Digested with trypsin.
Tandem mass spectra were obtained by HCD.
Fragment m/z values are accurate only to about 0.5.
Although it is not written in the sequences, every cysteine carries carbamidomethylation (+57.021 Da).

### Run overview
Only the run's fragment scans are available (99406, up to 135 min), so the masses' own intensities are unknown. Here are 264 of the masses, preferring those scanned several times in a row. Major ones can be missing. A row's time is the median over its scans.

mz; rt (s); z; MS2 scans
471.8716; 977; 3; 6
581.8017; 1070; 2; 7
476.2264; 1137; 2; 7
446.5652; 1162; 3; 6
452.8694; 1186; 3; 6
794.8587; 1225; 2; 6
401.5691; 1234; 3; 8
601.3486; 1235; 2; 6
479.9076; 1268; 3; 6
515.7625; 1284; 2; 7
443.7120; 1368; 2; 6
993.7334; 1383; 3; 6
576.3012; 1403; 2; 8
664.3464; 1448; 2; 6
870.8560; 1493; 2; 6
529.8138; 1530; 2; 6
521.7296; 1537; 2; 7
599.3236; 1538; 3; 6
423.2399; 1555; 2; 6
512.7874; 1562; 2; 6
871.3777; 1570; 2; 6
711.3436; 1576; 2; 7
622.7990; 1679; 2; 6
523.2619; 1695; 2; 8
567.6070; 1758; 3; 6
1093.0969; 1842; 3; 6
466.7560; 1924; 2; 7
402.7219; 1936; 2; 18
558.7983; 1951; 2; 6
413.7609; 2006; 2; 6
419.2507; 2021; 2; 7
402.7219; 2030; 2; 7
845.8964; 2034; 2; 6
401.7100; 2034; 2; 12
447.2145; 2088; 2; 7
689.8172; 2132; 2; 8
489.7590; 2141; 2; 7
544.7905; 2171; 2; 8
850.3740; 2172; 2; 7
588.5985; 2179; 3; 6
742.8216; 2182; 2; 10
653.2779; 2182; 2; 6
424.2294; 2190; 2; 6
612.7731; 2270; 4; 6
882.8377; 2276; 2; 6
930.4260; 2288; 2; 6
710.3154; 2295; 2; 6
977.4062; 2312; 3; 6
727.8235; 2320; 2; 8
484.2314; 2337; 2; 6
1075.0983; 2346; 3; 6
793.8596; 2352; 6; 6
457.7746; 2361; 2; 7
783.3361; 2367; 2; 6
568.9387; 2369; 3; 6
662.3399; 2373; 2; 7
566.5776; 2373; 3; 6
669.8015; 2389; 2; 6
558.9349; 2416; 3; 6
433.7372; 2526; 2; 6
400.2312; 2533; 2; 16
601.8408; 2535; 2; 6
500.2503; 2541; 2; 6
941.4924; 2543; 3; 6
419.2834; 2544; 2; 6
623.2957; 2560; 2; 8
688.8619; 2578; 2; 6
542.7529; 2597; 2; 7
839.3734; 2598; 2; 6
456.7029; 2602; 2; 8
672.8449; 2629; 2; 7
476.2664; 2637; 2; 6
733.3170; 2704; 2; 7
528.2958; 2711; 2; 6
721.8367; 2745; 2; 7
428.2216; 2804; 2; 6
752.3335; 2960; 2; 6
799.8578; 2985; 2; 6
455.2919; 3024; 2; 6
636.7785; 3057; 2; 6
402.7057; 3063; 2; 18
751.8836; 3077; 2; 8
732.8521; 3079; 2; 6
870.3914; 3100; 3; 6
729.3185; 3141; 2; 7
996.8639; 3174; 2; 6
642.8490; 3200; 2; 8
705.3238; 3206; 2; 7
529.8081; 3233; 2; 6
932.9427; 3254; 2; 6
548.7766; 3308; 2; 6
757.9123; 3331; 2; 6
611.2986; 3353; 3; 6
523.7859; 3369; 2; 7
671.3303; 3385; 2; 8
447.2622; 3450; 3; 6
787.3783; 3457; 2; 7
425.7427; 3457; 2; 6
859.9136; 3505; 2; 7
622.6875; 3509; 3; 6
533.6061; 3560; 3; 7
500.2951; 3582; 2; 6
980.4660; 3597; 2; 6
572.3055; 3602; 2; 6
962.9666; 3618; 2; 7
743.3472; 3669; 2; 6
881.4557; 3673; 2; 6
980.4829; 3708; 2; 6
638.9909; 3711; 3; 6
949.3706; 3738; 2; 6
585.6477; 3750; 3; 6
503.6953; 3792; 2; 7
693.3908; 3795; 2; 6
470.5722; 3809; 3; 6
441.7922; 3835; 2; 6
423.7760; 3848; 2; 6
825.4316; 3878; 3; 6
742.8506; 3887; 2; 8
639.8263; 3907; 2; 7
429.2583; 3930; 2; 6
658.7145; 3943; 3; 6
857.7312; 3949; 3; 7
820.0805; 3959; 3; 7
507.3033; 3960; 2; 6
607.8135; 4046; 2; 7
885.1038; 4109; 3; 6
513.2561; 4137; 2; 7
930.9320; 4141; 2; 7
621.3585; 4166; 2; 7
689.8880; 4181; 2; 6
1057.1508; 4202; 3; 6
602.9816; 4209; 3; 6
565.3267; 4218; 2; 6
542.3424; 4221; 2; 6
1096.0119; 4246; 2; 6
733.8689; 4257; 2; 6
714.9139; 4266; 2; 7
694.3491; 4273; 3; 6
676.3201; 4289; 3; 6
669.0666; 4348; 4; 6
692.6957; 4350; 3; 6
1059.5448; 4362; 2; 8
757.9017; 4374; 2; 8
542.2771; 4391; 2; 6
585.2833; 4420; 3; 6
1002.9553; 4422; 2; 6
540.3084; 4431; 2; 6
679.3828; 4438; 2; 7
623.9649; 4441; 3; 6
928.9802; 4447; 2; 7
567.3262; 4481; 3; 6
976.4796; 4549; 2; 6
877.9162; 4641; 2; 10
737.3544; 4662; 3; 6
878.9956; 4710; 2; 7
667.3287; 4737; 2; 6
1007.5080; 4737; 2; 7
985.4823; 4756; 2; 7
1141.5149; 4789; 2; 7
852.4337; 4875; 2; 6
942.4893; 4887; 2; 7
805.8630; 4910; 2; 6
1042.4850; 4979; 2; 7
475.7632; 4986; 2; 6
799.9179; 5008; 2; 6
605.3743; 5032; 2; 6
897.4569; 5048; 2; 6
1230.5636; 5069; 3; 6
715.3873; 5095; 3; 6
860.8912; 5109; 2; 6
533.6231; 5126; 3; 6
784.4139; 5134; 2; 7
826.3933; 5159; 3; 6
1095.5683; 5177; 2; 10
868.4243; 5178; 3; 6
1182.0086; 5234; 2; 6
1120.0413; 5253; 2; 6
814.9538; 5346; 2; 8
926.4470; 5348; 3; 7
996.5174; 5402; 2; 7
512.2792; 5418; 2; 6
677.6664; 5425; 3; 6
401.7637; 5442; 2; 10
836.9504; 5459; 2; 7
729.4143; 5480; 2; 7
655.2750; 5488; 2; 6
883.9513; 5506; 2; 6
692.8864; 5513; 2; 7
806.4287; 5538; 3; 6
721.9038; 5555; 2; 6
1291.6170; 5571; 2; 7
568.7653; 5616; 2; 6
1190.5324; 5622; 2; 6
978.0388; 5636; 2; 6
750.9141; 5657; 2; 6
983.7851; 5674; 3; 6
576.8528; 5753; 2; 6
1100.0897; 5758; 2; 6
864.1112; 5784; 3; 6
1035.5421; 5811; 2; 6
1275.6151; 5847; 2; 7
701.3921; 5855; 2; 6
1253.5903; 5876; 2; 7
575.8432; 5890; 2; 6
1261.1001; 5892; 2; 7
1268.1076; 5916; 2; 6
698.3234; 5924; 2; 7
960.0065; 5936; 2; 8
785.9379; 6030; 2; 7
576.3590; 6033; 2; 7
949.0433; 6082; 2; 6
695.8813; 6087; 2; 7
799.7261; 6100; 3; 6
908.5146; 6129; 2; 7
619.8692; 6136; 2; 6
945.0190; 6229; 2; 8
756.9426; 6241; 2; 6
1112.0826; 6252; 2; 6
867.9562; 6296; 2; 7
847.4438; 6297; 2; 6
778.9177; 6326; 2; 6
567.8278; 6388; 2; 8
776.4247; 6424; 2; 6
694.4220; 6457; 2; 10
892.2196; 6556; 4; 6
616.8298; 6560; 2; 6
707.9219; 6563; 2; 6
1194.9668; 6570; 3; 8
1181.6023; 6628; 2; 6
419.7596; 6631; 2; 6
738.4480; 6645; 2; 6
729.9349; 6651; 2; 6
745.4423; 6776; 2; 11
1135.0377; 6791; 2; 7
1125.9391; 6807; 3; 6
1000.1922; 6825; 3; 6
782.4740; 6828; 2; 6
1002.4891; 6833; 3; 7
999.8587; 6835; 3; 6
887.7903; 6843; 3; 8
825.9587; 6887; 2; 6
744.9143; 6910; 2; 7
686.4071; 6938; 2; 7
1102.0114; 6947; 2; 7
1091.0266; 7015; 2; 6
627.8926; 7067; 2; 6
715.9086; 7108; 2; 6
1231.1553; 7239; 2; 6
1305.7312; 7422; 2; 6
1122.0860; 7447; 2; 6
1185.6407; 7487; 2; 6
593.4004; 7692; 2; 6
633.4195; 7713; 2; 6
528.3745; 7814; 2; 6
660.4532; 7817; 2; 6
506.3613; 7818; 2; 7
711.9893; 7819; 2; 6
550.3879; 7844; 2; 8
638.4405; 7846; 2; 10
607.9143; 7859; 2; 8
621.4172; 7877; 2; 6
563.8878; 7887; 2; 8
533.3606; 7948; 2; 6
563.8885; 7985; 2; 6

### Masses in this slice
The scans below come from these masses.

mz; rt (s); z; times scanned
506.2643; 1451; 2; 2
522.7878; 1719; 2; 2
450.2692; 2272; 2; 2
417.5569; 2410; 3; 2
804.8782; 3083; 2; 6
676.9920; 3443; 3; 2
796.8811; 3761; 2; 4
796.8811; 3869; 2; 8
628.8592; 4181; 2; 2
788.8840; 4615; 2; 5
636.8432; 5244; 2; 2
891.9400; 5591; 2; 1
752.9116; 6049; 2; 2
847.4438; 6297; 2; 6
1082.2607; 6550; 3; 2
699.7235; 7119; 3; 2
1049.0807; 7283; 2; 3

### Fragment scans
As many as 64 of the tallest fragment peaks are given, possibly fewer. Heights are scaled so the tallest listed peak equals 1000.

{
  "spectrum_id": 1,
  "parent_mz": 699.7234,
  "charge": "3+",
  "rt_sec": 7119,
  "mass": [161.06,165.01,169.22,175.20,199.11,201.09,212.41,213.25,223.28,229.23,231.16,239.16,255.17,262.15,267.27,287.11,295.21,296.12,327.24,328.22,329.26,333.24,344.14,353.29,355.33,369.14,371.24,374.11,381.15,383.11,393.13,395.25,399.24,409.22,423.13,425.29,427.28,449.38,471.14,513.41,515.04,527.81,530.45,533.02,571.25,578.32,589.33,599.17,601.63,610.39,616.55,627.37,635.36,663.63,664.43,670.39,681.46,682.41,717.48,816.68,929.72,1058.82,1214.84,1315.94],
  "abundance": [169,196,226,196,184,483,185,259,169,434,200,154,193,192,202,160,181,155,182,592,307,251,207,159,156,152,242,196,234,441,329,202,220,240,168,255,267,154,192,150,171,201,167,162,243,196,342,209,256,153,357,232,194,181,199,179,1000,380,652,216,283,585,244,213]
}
Ion assignments: 175.20 is y1 +R | 374.11 is y3 +AQ | 616.55 is y5 +EL | 717.48 is y6 +T | 816.68 is y7 +V | 929.72 is y8 +L | 1058.82 is y9 +E | 1214.84 is y11 +GV | 1315.94 is y12 +T | 229.23 is b2 +DI | 328.22 is b3 +V | 427.28 is b4 +V | 471.14 is b11(2+) | 201.09 is a2 | 513.41 is a6
Candidate peptides:
#1 DIVVGGAGLTGVELVTELAQR (secure, 99%)

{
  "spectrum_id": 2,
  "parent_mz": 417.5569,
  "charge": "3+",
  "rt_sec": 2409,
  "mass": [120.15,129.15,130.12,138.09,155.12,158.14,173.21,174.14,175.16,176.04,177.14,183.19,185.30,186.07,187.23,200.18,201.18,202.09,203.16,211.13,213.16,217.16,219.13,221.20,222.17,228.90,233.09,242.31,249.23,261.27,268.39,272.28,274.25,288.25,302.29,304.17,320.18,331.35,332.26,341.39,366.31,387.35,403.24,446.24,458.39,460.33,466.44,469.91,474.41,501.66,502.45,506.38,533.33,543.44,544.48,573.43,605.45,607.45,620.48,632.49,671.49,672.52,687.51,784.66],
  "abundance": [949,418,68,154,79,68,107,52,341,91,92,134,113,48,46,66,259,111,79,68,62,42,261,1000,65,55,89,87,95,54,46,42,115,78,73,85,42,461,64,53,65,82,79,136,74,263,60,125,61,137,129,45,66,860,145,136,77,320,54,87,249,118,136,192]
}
Ion assignments: 175.16 is y1 +R | 274.25 is y2 +V | 331.35 is y3 +G | 446.24 is y4 +D | 543.44 is y5 +P | 272.28 is y5(2+) | 671.49 is y6 +K | 784.66 is y7 +I | 466.44 is y8(2+) +M(ox) | 249.23 is b2 +TF | 320.18 is b3 +A | 158.14 is y1-NH3 | 302.29 is b3-H2O | 221.20 is a2 | 120.15 is immonium F | 544.48 is y5 isotope | 672.52 is y6 isotope
Candidate peptides:
#1 TFAM(ox)IKPDGVR (secure, 99%)

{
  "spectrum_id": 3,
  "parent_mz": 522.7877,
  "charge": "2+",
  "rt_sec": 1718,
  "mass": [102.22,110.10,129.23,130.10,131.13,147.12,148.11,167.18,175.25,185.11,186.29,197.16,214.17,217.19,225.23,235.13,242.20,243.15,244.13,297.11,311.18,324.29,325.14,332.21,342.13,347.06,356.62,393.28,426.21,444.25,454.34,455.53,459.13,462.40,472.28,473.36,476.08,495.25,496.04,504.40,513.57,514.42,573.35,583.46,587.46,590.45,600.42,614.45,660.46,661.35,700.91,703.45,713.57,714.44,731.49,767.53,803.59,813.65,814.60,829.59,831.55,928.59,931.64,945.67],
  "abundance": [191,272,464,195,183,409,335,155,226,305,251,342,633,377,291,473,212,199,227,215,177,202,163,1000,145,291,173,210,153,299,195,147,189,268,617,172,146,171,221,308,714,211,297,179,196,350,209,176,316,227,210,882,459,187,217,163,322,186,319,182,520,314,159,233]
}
Ion assignments: 147.12 is y1 +K | 462.40 is y4 +DTV | 590.45 is y5 +Q | 703.45 is y6 +I | 831.55 is y7 +Q | 945.67 is y8 +N | 214.17 is b2 +VN | 342.13 is b3 +Q | 583.46 is b5 +IQ | 129.23 is y1-H2O | 444.25 is y4-H2O | 573.35 is y5-NH3 | 197.16 is b2-NH3 | 324.29 is b3-H2O | 513.57 is parent-H2O(2+)
Candidate peptides:
#1 VNQIQDTVK (secure, 99%)

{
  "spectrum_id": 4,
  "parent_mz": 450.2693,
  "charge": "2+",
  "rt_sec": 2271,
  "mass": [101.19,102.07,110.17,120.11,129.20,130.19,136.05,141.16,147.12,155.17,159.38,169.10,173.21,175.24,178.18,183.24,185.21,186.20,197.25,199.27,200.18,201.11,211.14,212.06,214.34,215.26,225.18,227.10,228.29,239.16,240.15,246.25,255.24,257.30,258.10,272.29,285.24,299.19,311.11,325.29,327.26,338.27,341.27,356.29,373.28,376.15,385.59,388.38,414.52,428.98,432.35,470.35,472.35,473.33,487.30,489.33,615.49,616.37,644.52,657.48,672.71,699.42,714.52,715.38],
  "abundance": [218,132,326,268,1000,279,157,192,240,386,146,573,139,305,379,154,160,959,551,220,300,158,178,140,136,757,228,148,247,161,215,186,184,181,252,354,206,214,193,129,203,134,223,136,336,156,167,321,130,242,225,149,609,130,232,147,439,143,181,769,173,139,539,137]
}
Ion assignments: 147.12 is y1 +K | 388.38 is y3 +LQ | 615.49 is y5 +NL | 714.52 is y6 +V | 186.20 is b2 +GQ | 285.24 is b3 +V | 129.20 is y1-H2O | 169.10 is b2-NH3 | 257.30 is a3 or y2-H2O | 616.37 is y5 isotope | 715.38 is y6 isotope
Candidate peptides:
#1 GQVNLLQK (probable, 90%)

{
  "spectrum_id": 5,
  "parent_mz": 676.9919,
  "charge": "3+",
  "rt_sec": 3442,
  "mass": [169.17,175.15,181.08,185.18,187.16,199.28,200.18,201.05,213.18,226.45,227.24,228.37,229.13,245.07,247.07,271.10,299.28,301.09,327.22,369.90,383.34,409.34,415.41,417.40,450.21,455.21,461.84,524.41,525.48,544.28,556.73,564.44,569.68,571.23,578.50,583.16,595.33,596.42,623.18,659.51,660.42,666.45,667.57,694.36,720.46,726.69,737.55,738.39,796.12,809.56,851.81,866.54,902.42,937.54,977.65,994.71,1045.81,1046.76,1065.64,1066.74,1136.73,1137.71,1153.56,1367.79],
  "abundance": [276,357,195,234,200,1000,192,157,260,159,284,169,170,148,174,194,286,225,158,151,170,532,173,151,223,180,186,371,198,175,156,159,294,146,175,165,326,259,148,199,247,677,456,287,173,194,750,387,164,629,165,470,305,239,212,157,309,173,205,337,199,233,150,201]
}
Ion assignments: 175.15 is y1 +R | 409.34 is y3 +AY | 524.41 is y4 +D | 595.33 is y5 +A | 666.45 is y6 +A | 737.55 is y7 +A | 866.54 is y8 +E | 994.71 is y9 +Q | 1065.64 is y10 +A | 1136.73 is y11 +A | 796.12 is y15(2+) | 569.68 is y16(3+) +D | 227.24 is b2 +LL | 720.46 is y7-NH3 | 199.28 is a2 | 738.39 is y7 isotope
Candidate peptides:
#1 LLPDSHTEAAQEAAADAYR (secure, 99%)

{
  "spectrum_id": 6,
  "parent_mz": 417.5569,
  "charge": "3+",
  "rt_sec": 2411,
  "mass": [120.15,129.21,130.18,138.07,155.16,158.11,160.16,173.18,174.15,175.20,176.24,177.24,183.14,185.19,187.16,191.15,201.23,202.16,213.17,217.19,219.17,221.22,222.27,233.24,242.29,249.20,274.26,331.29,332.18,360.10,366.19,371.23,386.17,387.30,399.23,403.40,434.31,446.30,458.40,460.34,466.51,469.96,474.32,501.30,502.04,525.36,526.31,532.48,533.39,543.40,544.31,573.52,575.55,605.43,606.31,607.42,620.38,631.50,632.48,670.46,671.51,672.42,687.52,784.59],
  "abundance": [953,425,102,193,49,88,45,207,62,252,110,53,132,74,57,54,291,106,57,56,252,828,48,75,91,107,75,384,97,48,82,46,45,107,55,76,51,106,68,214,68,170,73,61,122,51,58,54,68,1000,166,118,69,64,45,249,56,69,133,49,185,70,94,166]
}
The same precursor as scan 2 and at about the same time. The peaks in common include scan 2's y1, y2, y3, y4, y5, y6, y7 and y8(2+).
Ion assignments: 175.20 is y1 +R | 274.26 is y2 +V | 331.29 is y3 +G | 446.30 is y4 +D | 543.40 is y5 +P | 671.51 is y6 +K | 784.59 is y7 +I | 466.51 is y8(2+) +M(ox) | 502.04 is y9(2+) +A | 575.55 is y10(2+) +F | 249.20 is b2 +TF | 403.40 is b7(2+) | 525.36 is y5-H2O | 526.31 is y5-NH3 | 221.22 is a2 | 120.15 is immonium F | 544.31 is y5 isotope | 672.42 is y6 isotope
Candidate peptides:
#1 TFAM(ox)IKPDGVR (secure, 99%)

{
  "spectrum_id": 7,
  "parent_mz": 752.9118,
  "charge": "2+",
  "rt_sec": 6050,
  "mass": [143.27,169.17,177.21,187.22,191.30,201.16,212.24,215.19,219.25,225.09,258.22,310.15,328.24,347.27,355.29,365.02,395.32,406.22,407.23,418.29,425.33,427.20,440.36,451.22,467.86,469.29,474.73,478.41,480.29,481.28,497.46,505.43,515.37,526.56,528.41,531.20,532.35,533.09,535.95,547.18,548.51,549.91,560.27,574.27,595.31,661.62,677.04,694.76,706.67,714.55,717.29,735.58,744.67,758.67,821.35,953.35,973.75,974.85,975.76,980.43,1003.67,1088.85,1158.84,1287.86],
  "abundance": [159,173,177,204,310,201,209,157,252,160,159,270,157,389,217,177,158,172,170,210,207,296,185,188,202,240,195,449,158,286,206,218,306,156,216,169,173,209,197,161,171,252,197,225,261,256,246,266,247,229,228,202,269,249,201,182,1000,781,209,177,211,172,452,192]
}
Ion assignments: 478.41 is y4 | 973.75 is y9 | 1158.84 is y11 +AN | 219.25 is b2 +FA | 347.27 is b3 +Q | 418.29 is b4 +A | 532.35 is b5 +N | 201.16 is b2-H2O | 515.37 is b5-NH3 | 191.30 is a2 | 974.85 is y9 isotope
Candidate peptides:
#1 FAQANPDLVAAFLK (secure, 99%)

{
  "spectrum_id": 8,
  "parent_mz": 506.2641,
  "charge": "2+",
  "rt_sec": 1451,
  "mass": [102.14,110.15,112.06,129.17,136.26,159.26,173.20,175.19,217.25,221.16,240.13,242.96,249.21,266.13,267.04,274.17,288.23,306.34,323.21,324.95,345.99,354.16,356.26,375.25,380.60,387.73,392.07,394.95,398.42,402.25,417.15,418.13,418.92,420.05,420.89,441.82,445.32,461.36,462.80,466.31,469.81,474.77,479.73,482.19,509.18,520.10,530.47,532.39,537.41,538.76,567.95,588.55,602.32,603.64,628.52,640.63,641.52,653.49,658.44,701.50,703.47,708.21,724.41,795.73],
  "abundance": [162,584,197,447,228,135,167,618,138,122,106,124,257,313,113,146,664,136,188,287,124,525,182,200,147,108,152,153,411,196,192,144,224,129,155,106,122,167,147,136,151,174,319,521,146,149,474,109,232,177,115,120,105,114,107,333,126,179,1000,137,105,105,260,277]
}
Ion assignments: 175.19 is y1 +R | 288.23 is y2 +I | 417.15 is y3 +E | 530.47 is y4 +L | 266.13 is y4(2+) | 658.44 is y5 +Q | 398.42 is y6(2+) +H | 462.80 is y7(2+) +E | 217.25 is b2 +SE | 354.16 is b3 +H | 482.19 is b4 +Q | 724.41 is b6 +LE | 110.15 is immonium H
Candidate peptides:
#1 SEHQLEIR (secure, 99%)

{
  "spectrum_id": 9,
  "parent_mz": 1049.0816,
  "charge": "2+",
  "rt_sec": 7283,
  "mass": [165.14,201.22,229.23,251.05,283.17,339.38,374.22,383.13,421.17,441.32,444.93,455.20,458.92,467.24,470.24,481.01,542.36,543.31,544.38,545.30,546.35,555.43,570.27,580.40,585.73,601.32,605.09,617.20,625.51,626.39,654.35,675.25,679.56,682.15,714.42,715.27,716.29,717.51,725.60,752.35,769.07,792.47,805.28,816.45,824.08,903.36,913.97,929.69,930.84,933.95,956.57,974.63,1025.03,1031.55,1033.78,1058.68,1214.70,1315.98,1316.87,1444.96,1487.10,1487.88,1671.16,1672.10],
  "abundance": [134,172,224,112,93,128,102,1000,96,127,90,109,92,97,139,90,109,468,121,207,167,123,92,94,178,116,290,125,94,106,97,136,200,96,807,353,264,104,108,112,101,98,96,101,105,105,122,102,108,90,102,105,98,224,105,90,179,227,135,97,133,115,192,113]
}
Same neutral mass as scan 1, in a different charge state, but 3 min later. Shared peaks include scan 1's b2, y3, y7, y8, y9, y11 and y12.
Ion assignments: 374.22 is y3 +AQR | 816.45 is y7 | 929.69 is y8 +L | 1058.68 is y9 +E | 1214.70 is y11 +GV | 1315.98 is y12 +T | 1671.16 is y17 | 229.23 is b2 +DI | 201.22 is a2 | 1316.87 is y12 isotope | 1672.10 is y17 isotope
Candidate peptides:
#1 DIVVGGAGLTGVELVTELAQR (secure, 99%)

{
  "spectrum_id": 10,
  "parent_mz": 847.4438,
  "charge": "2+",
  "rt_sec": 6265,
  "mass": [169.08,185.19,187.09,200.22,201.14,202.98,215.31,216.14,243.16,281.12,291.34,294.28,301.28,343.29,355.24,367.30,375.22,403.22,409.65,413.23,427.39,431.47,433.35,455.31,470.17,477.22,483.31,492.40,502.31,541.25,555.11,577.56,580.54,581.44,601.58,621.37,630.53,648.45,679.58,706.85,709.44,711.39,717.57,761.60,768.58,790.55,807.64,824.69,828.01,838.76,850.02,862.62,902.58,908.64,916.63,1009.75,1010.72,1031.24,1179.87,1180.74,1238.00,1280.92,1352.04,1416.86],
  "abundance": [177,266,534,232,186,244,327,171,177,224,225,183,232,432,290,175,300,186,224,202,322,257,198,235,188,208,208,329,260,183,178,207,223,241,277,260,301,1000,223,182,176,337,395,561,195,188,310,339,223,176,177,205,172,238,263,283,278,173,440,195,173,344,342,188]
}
Ion assignments: 294.28 is y2 +FK | 648.45 is y6 | 761.60 is y7 +L | 908.64 is y8 +F | 1009.75 is y9 +T | 1179.87 is y11 +GL | 1280.92 is y12 +T | 1352.04 is y13 +A | 215.31 is b2 +DV | 343.29 is b3 +Q | 630.53 is y6-H2O | 768.58 is b8-H2O | 916.63 is b9-NH3 | 838.76 is parent-H2O(2+) | 1180.74 is y11 isotope
Candidate peptides:
#1 DVQATGLTFLPADAFK (secure, 99%)

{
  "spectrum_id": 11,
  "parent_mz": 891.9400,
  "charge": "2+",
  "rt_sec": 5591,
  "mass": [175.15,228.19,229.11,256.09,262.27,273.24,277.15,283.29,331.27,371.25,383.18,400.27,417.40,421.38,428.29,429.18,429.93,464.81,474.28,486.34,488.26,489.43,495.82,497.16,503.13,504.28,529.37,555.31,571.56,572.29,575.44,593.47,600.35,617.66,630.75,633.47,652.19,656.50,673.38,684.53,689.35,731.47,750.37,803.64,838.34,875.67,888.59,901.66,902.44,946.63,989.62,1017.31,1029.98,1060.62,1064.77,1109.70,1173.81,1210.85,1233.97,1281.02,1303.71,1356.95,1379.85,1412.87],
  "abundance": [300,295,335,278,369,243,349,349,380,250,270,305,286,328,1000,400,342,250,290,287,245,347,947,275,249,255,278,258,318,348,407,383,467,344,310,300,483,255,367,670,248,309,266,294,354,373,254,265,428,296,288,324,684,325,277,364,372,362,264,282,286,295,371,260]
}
Ion assignments: no ion series assigned
Candidate peptides: unassigned

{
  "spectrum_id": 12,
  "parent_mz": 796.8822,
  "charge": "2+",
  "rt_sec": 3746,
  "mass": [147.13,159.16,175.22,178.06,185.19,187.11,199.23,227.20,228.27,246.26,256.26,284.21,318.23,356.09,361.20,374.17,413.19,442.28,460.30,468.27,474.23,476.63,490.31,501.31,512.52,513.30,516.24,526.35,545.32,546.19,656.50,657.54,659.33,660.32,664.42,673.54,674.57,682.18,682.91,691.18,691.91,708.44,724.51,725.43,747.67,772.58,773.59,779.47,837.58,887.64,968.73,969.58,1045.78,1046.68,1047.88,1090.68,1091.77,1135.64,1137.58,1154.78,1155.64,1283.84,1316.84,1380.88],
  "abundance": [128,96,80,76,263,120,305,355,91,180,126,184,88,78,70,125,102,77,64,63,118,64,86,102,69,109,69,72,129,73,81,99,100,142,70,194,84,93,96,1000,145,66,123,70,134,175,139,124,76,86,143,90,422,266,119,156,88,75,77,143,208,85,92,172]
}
Ion assignments: 147.13 is y1 +K | 246.26 is y2 +V | 361.20 is y3 +D | 490.31 is y4 +E | 724.51 is y6 +SM(ox) | 837.58 is y7 +L | 968.73 is y8 +M | 1154.78 is y10 +GE | 1283.84 is y11 +E | 1380.88 is y12 +P | 691.18 is y12(2+) | 747.67 is y13(2+) +I | 1137.58 is y10-NH3 | 682.18 is y12-H2O(2+) | 185.19 is a2 | 725.43 is y6 isotope | 969.58 is y8 isotope
Candidate peptides:
#1 VIPEGEMLSM(ox)EDVK (favoured, 80%)
#2 VIPEGEM(ox)LSMEDVK (outside chance, 15%)

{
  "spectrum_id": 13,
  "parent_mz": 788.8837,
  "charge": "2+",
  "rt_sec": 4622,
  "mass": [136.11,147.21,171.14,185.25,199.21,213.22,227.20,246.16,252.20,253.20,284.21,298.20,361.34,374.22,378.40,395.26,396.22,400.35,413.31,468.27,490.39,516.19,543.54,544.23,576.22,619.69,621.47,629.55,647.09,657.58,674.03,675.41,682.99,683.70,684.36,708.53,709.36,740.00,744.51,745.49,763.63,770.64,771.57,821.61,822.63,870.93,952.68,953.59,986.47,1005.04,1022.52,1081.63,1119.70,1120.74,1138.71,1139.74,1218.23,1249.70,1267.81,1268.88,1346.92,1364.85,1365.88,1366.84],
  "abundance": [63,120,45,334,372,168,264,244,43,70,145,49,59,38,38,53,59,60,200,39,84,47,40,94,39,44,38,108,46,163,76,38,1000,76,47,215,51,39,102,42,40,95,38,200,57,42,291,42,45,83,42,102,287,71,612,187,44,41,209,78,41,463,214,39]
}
Ion assignments: 147.21 is y1 +K | 361.34 is y3 +DV | 490.39 is y4 +E | 621.47 is y5 +M | 708.53 is y6 +S | 821.61 is y7 +L | 952.68 is y8 +M | 1081.63 is y9 +E | 1138.71 is y10 +G | 1267.81 is y11 +E | 1364.85 is y12 +P | 682.99 is y12(2+) | 213.22 is b2 +VI | 1249.70 is y11-H2O | 1346.92 is y12-H2O | 185.25 is a2 | 709.36 is y6 isotope | 822.63 is y7 isotope | 953.59 is y8 isotope | 1139.74 is y10 isotope | 1268.88 is y11 isotope | 1365.88 is y12 isotope
Candidate peptides:
#1 VIPEGEMLSMEDVK (secure, 99%)

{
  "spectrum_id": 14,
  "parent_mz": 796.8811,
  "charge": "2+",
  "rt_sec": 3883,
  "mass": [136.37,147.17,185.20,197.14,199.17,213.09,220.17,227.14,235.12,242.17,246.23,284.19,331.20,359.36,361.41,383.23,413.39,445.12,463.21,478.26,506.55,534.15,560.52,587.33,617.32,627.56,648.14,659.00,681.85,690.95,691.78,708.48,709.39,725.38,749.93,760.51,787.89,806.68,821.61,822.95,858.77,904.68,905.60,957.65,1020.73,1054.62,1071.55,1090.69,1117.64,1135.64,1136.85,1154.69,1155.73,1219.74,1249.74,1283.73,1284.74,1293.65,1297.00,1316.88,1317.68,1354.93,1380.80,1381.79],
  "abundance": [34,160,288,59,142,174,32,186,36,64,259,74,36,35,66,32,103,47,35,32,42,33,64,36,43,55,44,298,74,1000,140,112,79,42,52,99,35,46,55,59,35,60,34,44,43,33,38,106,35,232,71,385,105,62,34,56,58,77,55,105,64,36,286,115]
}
Against scan 13, the neutral mass is about 15.99 Da heavier. Recurring here: scan 13's b2, y1, y3, y6 and y7. Shifted by that mass, divided by the ion's charge: scan 13's y10 to 1154.69, y11 to 1283.73, y12 to 1380.80, y12(2+) to 690.95.
Ion assignments: 147.17 is y1 +K | 246.23 is y2 +V | 361.41 is y3 +D | 708.48 is y6 +SME | 821.61 is y7 +L | 1154.69 is y10 +GEM(ox) | 1283.73 is y11 +E | 1380.80 is y12 +P | 690.95 is y12(2+) | 213.09 is b2 +VI | 478.26 is b5-H2O | 185.20 is a2 | 1155.73 is y10 isotope | 1381.79 is y12 isotope
Candidate peptides:
#1 VIPEGEM(ox)LSMEDVK (secure, 99%)

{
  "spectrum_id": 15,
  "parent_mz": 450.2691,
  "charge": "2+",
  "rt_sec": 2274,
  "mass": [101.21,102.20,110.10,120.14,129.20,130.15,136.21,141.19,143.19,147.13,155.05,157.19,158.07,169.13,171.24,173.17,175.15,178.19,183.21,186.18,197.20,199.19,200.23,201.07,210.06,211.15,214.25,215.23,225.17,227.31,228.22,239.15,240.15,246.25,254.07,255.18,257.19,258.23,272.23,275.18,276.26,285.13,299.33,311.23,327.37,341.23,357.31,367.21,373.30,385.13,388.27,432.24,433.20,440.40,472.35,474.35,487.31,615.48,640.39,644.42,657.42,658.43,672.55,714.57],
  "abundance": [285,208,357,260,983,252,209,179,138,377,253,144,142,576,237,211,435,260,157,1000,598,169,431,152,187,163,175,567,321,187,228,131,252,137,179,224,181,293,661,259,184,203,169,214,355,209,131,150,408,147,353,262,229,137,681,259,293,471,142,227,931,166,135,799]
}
Same precursor as scan 4 and at about the same time. Shared peaks include scan 4's b2, b3, y1, y3, y5 and y6.
Ion assignments: 147.13 is y1 +K | 275.18 is y2 +Q | 388.27 is y3 +L | 615.48 is y5 +NL | 714.57 is y6 +V | 186.18 is b2 +GQ | 285.13 is b3 +V | 129.20 is y1-H2O | 258.23 is y2-NH3 | 169.13 is b2-NH3 | 257.19 is a3 or y2-H2O
Candidate peptides:
#1 GQVNLLQK (secure, 99%)

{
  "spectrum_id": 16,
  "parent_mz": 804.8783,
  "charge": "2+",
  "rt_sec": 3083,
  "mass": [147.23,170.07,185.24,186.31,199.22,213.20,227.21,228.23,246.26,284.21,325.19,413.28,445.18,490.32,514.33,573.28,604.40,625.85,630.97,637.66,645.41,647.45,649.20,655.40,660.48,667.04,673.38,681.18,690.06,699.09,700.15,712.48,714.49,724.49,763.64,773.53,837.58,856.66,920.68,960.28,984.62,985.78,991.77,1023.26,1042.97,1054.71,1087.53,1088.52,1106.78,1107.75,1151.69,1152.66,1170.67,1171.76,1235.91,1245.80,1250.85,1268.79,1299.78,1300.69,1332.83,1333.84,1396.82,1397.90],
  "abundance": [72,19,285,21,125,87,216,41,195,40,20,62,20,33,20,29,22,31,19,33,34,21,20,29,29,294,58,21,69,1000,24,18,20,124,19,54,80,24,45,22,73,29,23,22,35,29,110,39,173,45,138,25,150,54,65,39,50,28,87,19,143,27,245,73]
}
Relative to scan 14, the neutral mass is about 15.99 Da heavier. Recurring here: scan 14's b2, y1 and y2. Moved by the same mass: scan 14's y6 to 724.49, y7 to 837.58, y10 to 1170.67, y11 to 1299.78, y12 to 1396.82.
Ion assignments: 147.23 is y1 +K | 246.26 is y2 +V | 490.32 is y4 +ED | 724.49 is y6 +SM(ox) | 837.58 is y7 +L | 984.62 is y8 +M(ox) | 1170.67 is y10 +GE | 1299.78 is y11 +E | 1396.82 is y12 +P | 699.09 is y12(2+) | 213.20 is b2 +VI | 185.24 is a2 | 985.78 is y8 isotope | 1171.76 is y10 isotope | 1300.69 is y11 isotope | 1397.90 is y12 isotope
Candidate peptides:
#1 VIPEGEM(ox)LSM(ox)EDVK (secure, 99%)

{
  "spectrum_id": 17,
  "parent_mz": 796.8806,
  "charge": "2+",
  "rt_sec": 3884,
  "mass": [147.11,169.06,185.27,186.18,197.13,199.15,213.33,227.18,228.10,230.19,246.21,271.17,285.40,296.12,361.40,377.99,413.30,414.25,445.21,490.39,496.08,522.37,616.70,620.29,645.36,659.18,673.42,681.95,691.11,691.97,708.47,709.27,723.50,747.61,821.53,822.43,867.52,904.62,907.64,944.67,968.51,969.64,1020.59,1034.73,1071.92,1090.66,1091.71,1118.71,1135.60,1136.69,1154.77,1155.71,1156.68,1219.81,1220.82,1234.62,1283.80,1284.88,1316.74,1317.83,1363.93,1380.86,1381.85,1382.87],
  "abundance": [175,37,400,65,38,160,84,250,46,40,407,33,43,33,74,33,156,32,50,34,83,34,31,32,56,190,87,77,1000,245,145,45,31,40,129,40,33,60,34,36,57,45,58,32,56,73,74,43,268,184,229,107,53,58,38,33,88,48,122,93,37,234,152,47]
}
Same precursor as scan 14 and at about the same time. Recurring here: scan 14's y2, y3, y6, y7, y10, y11, y12 and y12(2+).
Ion assignments: 147.11 is y1 +K | 246.21 is y2 +V | 361.40 is y3 +D | 490.39 is y4 +E | 708.47 is y6 +SM | 821.53 is y7 +L | 968.51 is y8 +M(ox) | 1154.77 is y10 +GE | 1283.80 is y11 +E | 1380.86 is y12 +P | 691.11 is y12(2+) | 747.61 is y13(2+) +I | 213.33 is b2 +VI | 867.52 is b8-H2O | 185.27 is a2 | 944.67 is a9 | 709.27 is y6 isotope | 822.43 is y7 isotope | 969.64 is y8 isotope | 1155.71 is y10 isotope | 1284.88 is y11 isotope | 1381.85 is y12 isotope
Candidate peptides:
#1 VIPEGEM(ox)LSMEDVK (secure, 99%)

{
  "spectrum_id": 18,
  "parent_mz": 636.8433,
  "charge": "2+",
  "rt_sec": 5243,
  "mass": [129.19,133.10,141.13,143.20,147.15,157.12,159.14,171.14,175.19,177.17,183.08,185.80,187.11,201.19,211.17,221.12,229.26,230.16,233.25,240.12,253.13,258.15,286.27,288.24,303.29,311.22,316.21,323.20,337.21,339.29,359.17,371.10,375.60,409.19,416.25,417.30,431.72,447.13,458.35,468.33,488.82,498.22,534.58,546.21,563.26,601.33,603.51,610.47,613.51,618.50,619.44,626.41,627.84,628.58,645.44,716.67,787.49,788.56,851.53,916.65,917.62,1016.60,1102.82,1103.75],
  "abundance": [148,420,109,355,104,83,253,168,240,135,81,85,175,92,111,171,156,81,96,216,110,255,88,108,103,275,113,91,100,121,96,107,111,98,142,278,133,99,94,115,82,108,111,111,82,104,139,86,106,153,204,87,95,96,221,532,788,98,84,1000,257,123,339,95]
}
Ion assignments: 175.19 is y1 +R | 288.24 is y2 +L | 417.30 is y3 +E | 546.21 is y4 +E | 645.44 is y5 +V | 716.67 is y6 +A | 787.49 is y7 +A | 916.65 is y8 +E | 1102.82 is y10 +SV | 171.14 is b2 +GL | 258.15 is b3 +S | 240.12 is b3-H2O | 339.29 is b4-H2O | 468.33 is b5-H2O | 610.47 is b7-H2O | 143.20 is a2 | 458.35 is a5 | 627.84 is parent-H2O(2+) | 788.56 is y7 isotope | 917.62 is y8 isotope | 1103.75 is y10 isotope
Candidate peptides:
#1 GLSVEAAVEELR (secure, 99%)

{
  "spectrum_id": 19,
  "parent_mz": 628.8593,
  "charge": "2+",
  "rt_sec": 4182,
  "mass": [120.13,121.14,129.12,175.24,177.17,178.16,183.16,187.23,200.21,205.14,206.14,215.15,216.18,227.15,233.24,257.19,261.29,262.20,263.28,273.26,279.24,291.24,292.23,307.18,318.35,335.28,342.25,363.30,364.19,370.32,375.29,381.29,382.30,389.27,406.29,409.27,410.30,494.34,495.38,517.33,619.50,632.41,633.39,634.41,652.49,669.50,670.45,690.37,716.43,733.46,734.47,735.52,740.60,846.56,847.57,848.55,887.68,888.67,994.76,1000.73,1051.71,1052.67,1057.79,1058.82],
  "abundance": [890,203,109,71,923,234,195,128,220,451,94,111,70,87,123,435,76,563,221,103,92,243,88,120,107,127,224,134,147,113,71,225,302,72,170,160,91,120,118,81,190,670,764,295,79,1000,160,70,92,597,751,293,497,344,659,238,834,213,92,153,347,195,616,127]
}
Ion assignments: 175.24 is y1 +R | 669.50 is y6 | 335.28 is y6(2+) | 740.60 is y7 +A | 887.68 is y8 +F | 1000.73 is y9 +L | 1057.79 is y10 +G | 200.21 is b2 +AQ | 257.19 is b3 +G | 370.32 is b4 +L | 517.33 is b5 +F | 652.49 is y6-NH3 | 183.16 is b2-NH3 | 342.25 is a4 | 120.13 is immonium F | 670.45 is y6 isotope | 888.67 is y8 isotope | 1058.82 is y10 isotope
Candidate peptides:
#1 AQGLFAPGVQIR (secure, 99%)

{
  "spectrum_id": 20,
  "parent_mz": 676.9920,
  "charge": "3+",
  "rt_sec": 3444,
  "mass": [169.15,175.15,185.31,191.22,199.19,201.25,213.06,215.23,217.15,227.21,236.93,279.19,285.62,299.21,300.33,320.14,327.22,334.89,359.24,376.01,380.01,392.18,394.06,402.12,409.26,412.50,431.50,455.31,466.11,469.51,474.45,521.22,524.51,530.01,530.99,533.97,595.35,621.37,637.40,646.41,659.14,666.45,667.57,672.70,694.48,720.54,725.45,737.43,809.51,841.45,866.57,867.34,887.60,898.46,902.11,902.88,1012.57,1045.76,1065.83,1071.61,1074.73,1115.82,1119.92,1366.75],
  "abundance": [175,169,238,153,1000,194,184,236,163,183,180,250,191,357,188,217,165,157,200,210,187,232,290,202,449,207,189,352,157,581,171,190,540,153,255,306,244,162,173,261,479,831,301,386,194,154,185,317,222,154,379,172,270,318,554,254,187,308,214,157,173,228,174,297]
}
Same precursor as scan 5 and at about the same time. Shared peaks include that scan's b2, y1, y3, y4, y5, y6, y7 and y8.
Ion assignments: 175.15 is y1 +R | 409.26 is y3 +AY | 524.51 is y4 +D | 595.35 is y5 +A | 666.45 is y6 +A | 737.43 is y7 +A | 866.57 is y8 +E | 1366.75 is y13 | 902.11 is y17(2+) | 227.21 is b2 +LL | 199.19 is a2 | 667.57 is y6 isotope
Candidate peptides:
#1 LLPDSHTEAAQEAAADAYR (secure, 99%)

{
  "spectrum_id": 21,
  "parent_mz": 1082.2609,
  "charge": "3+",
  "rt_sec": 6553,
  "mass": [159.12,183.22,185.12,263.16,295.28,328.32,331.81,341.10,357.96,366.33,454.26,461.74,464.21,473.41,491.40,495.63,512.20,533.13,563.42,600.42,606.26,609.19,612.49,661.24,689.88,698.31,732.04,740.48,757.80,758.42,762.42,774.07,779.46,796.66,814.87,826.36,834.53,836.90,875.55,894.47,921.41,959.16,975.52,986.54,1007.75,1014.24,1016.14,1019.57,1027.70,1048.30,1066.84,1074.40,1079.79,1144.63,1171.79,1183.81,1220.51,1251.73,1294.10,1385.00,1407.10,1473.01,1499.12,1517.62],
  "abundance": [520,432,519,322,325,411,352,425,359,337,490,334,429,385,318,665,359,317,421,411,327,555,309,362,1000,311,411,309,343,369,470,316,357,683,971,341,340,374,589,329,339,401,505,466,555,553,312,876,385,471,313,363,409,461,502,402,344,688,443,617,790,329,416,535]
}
Ion assignments: 814.87 is y8 | 1079.79 is y10 +HQ | 1294.10 is y12 +TL | 1407.10 is y13 +I | 975.52 is y19(2+) | 1183.81 is b11
Candidate peptides:
#1 VIGAIDKEEEVIAEADGVITLHQPASILVSK (probable, 90%)

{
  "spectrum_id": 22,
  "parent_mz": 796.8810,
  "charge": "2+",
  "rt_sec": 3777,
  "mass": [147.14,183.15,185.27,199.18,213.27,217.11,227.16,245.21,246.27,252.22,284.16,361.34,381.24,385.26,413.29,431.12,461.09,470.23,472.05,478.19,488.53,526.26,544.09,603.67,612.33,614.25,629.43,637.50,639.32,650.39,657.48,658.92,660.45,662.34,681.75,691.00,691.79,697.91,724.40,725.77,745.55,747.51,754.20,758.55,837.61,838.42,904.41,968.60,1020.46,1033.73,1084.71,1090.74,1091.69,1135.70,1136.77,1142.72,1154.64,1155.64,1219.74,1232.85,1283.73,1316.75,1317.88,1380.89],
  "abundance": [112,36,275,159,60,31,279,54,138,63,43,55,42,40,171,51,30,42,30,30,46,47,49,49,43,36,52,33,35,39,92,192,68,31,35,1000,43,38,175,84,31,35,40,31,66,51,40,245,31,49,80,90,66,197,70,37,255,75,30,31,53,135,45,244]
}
Same precursor as scan 14, but 2 min earlier. A modification may sit on another residue here, which would move the fragments between the two sites. Shared peaks include that scan's b2, y1, y2, y3, y10, y11, y12 and y12(2+).
Ion assignments: 147.14 is y1 +K | 246.27 is y2 +V | 361.34 is y3 +D | 637.50 is y5 +M(ox)E | 724.40 is y6 +S | 837.61 is y7 +L | 968.60 is y8 +M | 1154.64 is y10 +GE | 1283.73 is y11 +E | 1380.89 is y12 +P | 691.00 is y12(2+) | 747.51 is y13(2+) +I | 213.27 is b2 +VI | 185.27 is a2 | 1155.64 is y10 isotope
Candidate peptides:
#1 VIPEGEMLSM(ox)EDVK (secure, 99%)

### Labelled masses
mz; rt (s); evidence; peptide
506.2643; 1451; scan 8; SEHQLEIR
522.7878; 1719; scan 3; VNQIQDTVK
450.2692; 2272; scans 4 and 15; GQVNLLQK
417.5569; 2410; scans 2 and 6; TFAM(ox)IKPDGVR
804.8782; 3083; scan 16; VIPEGEM(ox)LSM(ox)EDVK
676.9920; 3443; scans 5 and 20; LLPDSHTEAAQEAAADAYR
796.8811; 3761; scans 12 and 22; VIPEGEMLSM(ox)EDVK
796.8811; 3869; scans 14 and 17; VIPEGEM(ox)LSMEDVK
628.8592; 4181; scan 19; AQGLFAPGVQIR
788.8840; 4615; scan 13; VIPEGEMLSMEDVK
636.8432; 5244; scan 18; GLSVEAAVEELR
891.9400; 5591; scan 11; unassigned
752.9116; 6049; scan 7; FAQANPDLVAAFLK
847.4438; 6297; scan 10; DVQATGLTFLPADAFK
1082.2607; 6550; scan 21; VIGAIDKEEEVIAEADGVITLHQPASILVSK
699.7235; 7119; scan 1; DIVVGGAGLTGVELVTELAQR
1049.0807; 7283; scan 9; DIVVGGAGLTGVELVTELAQR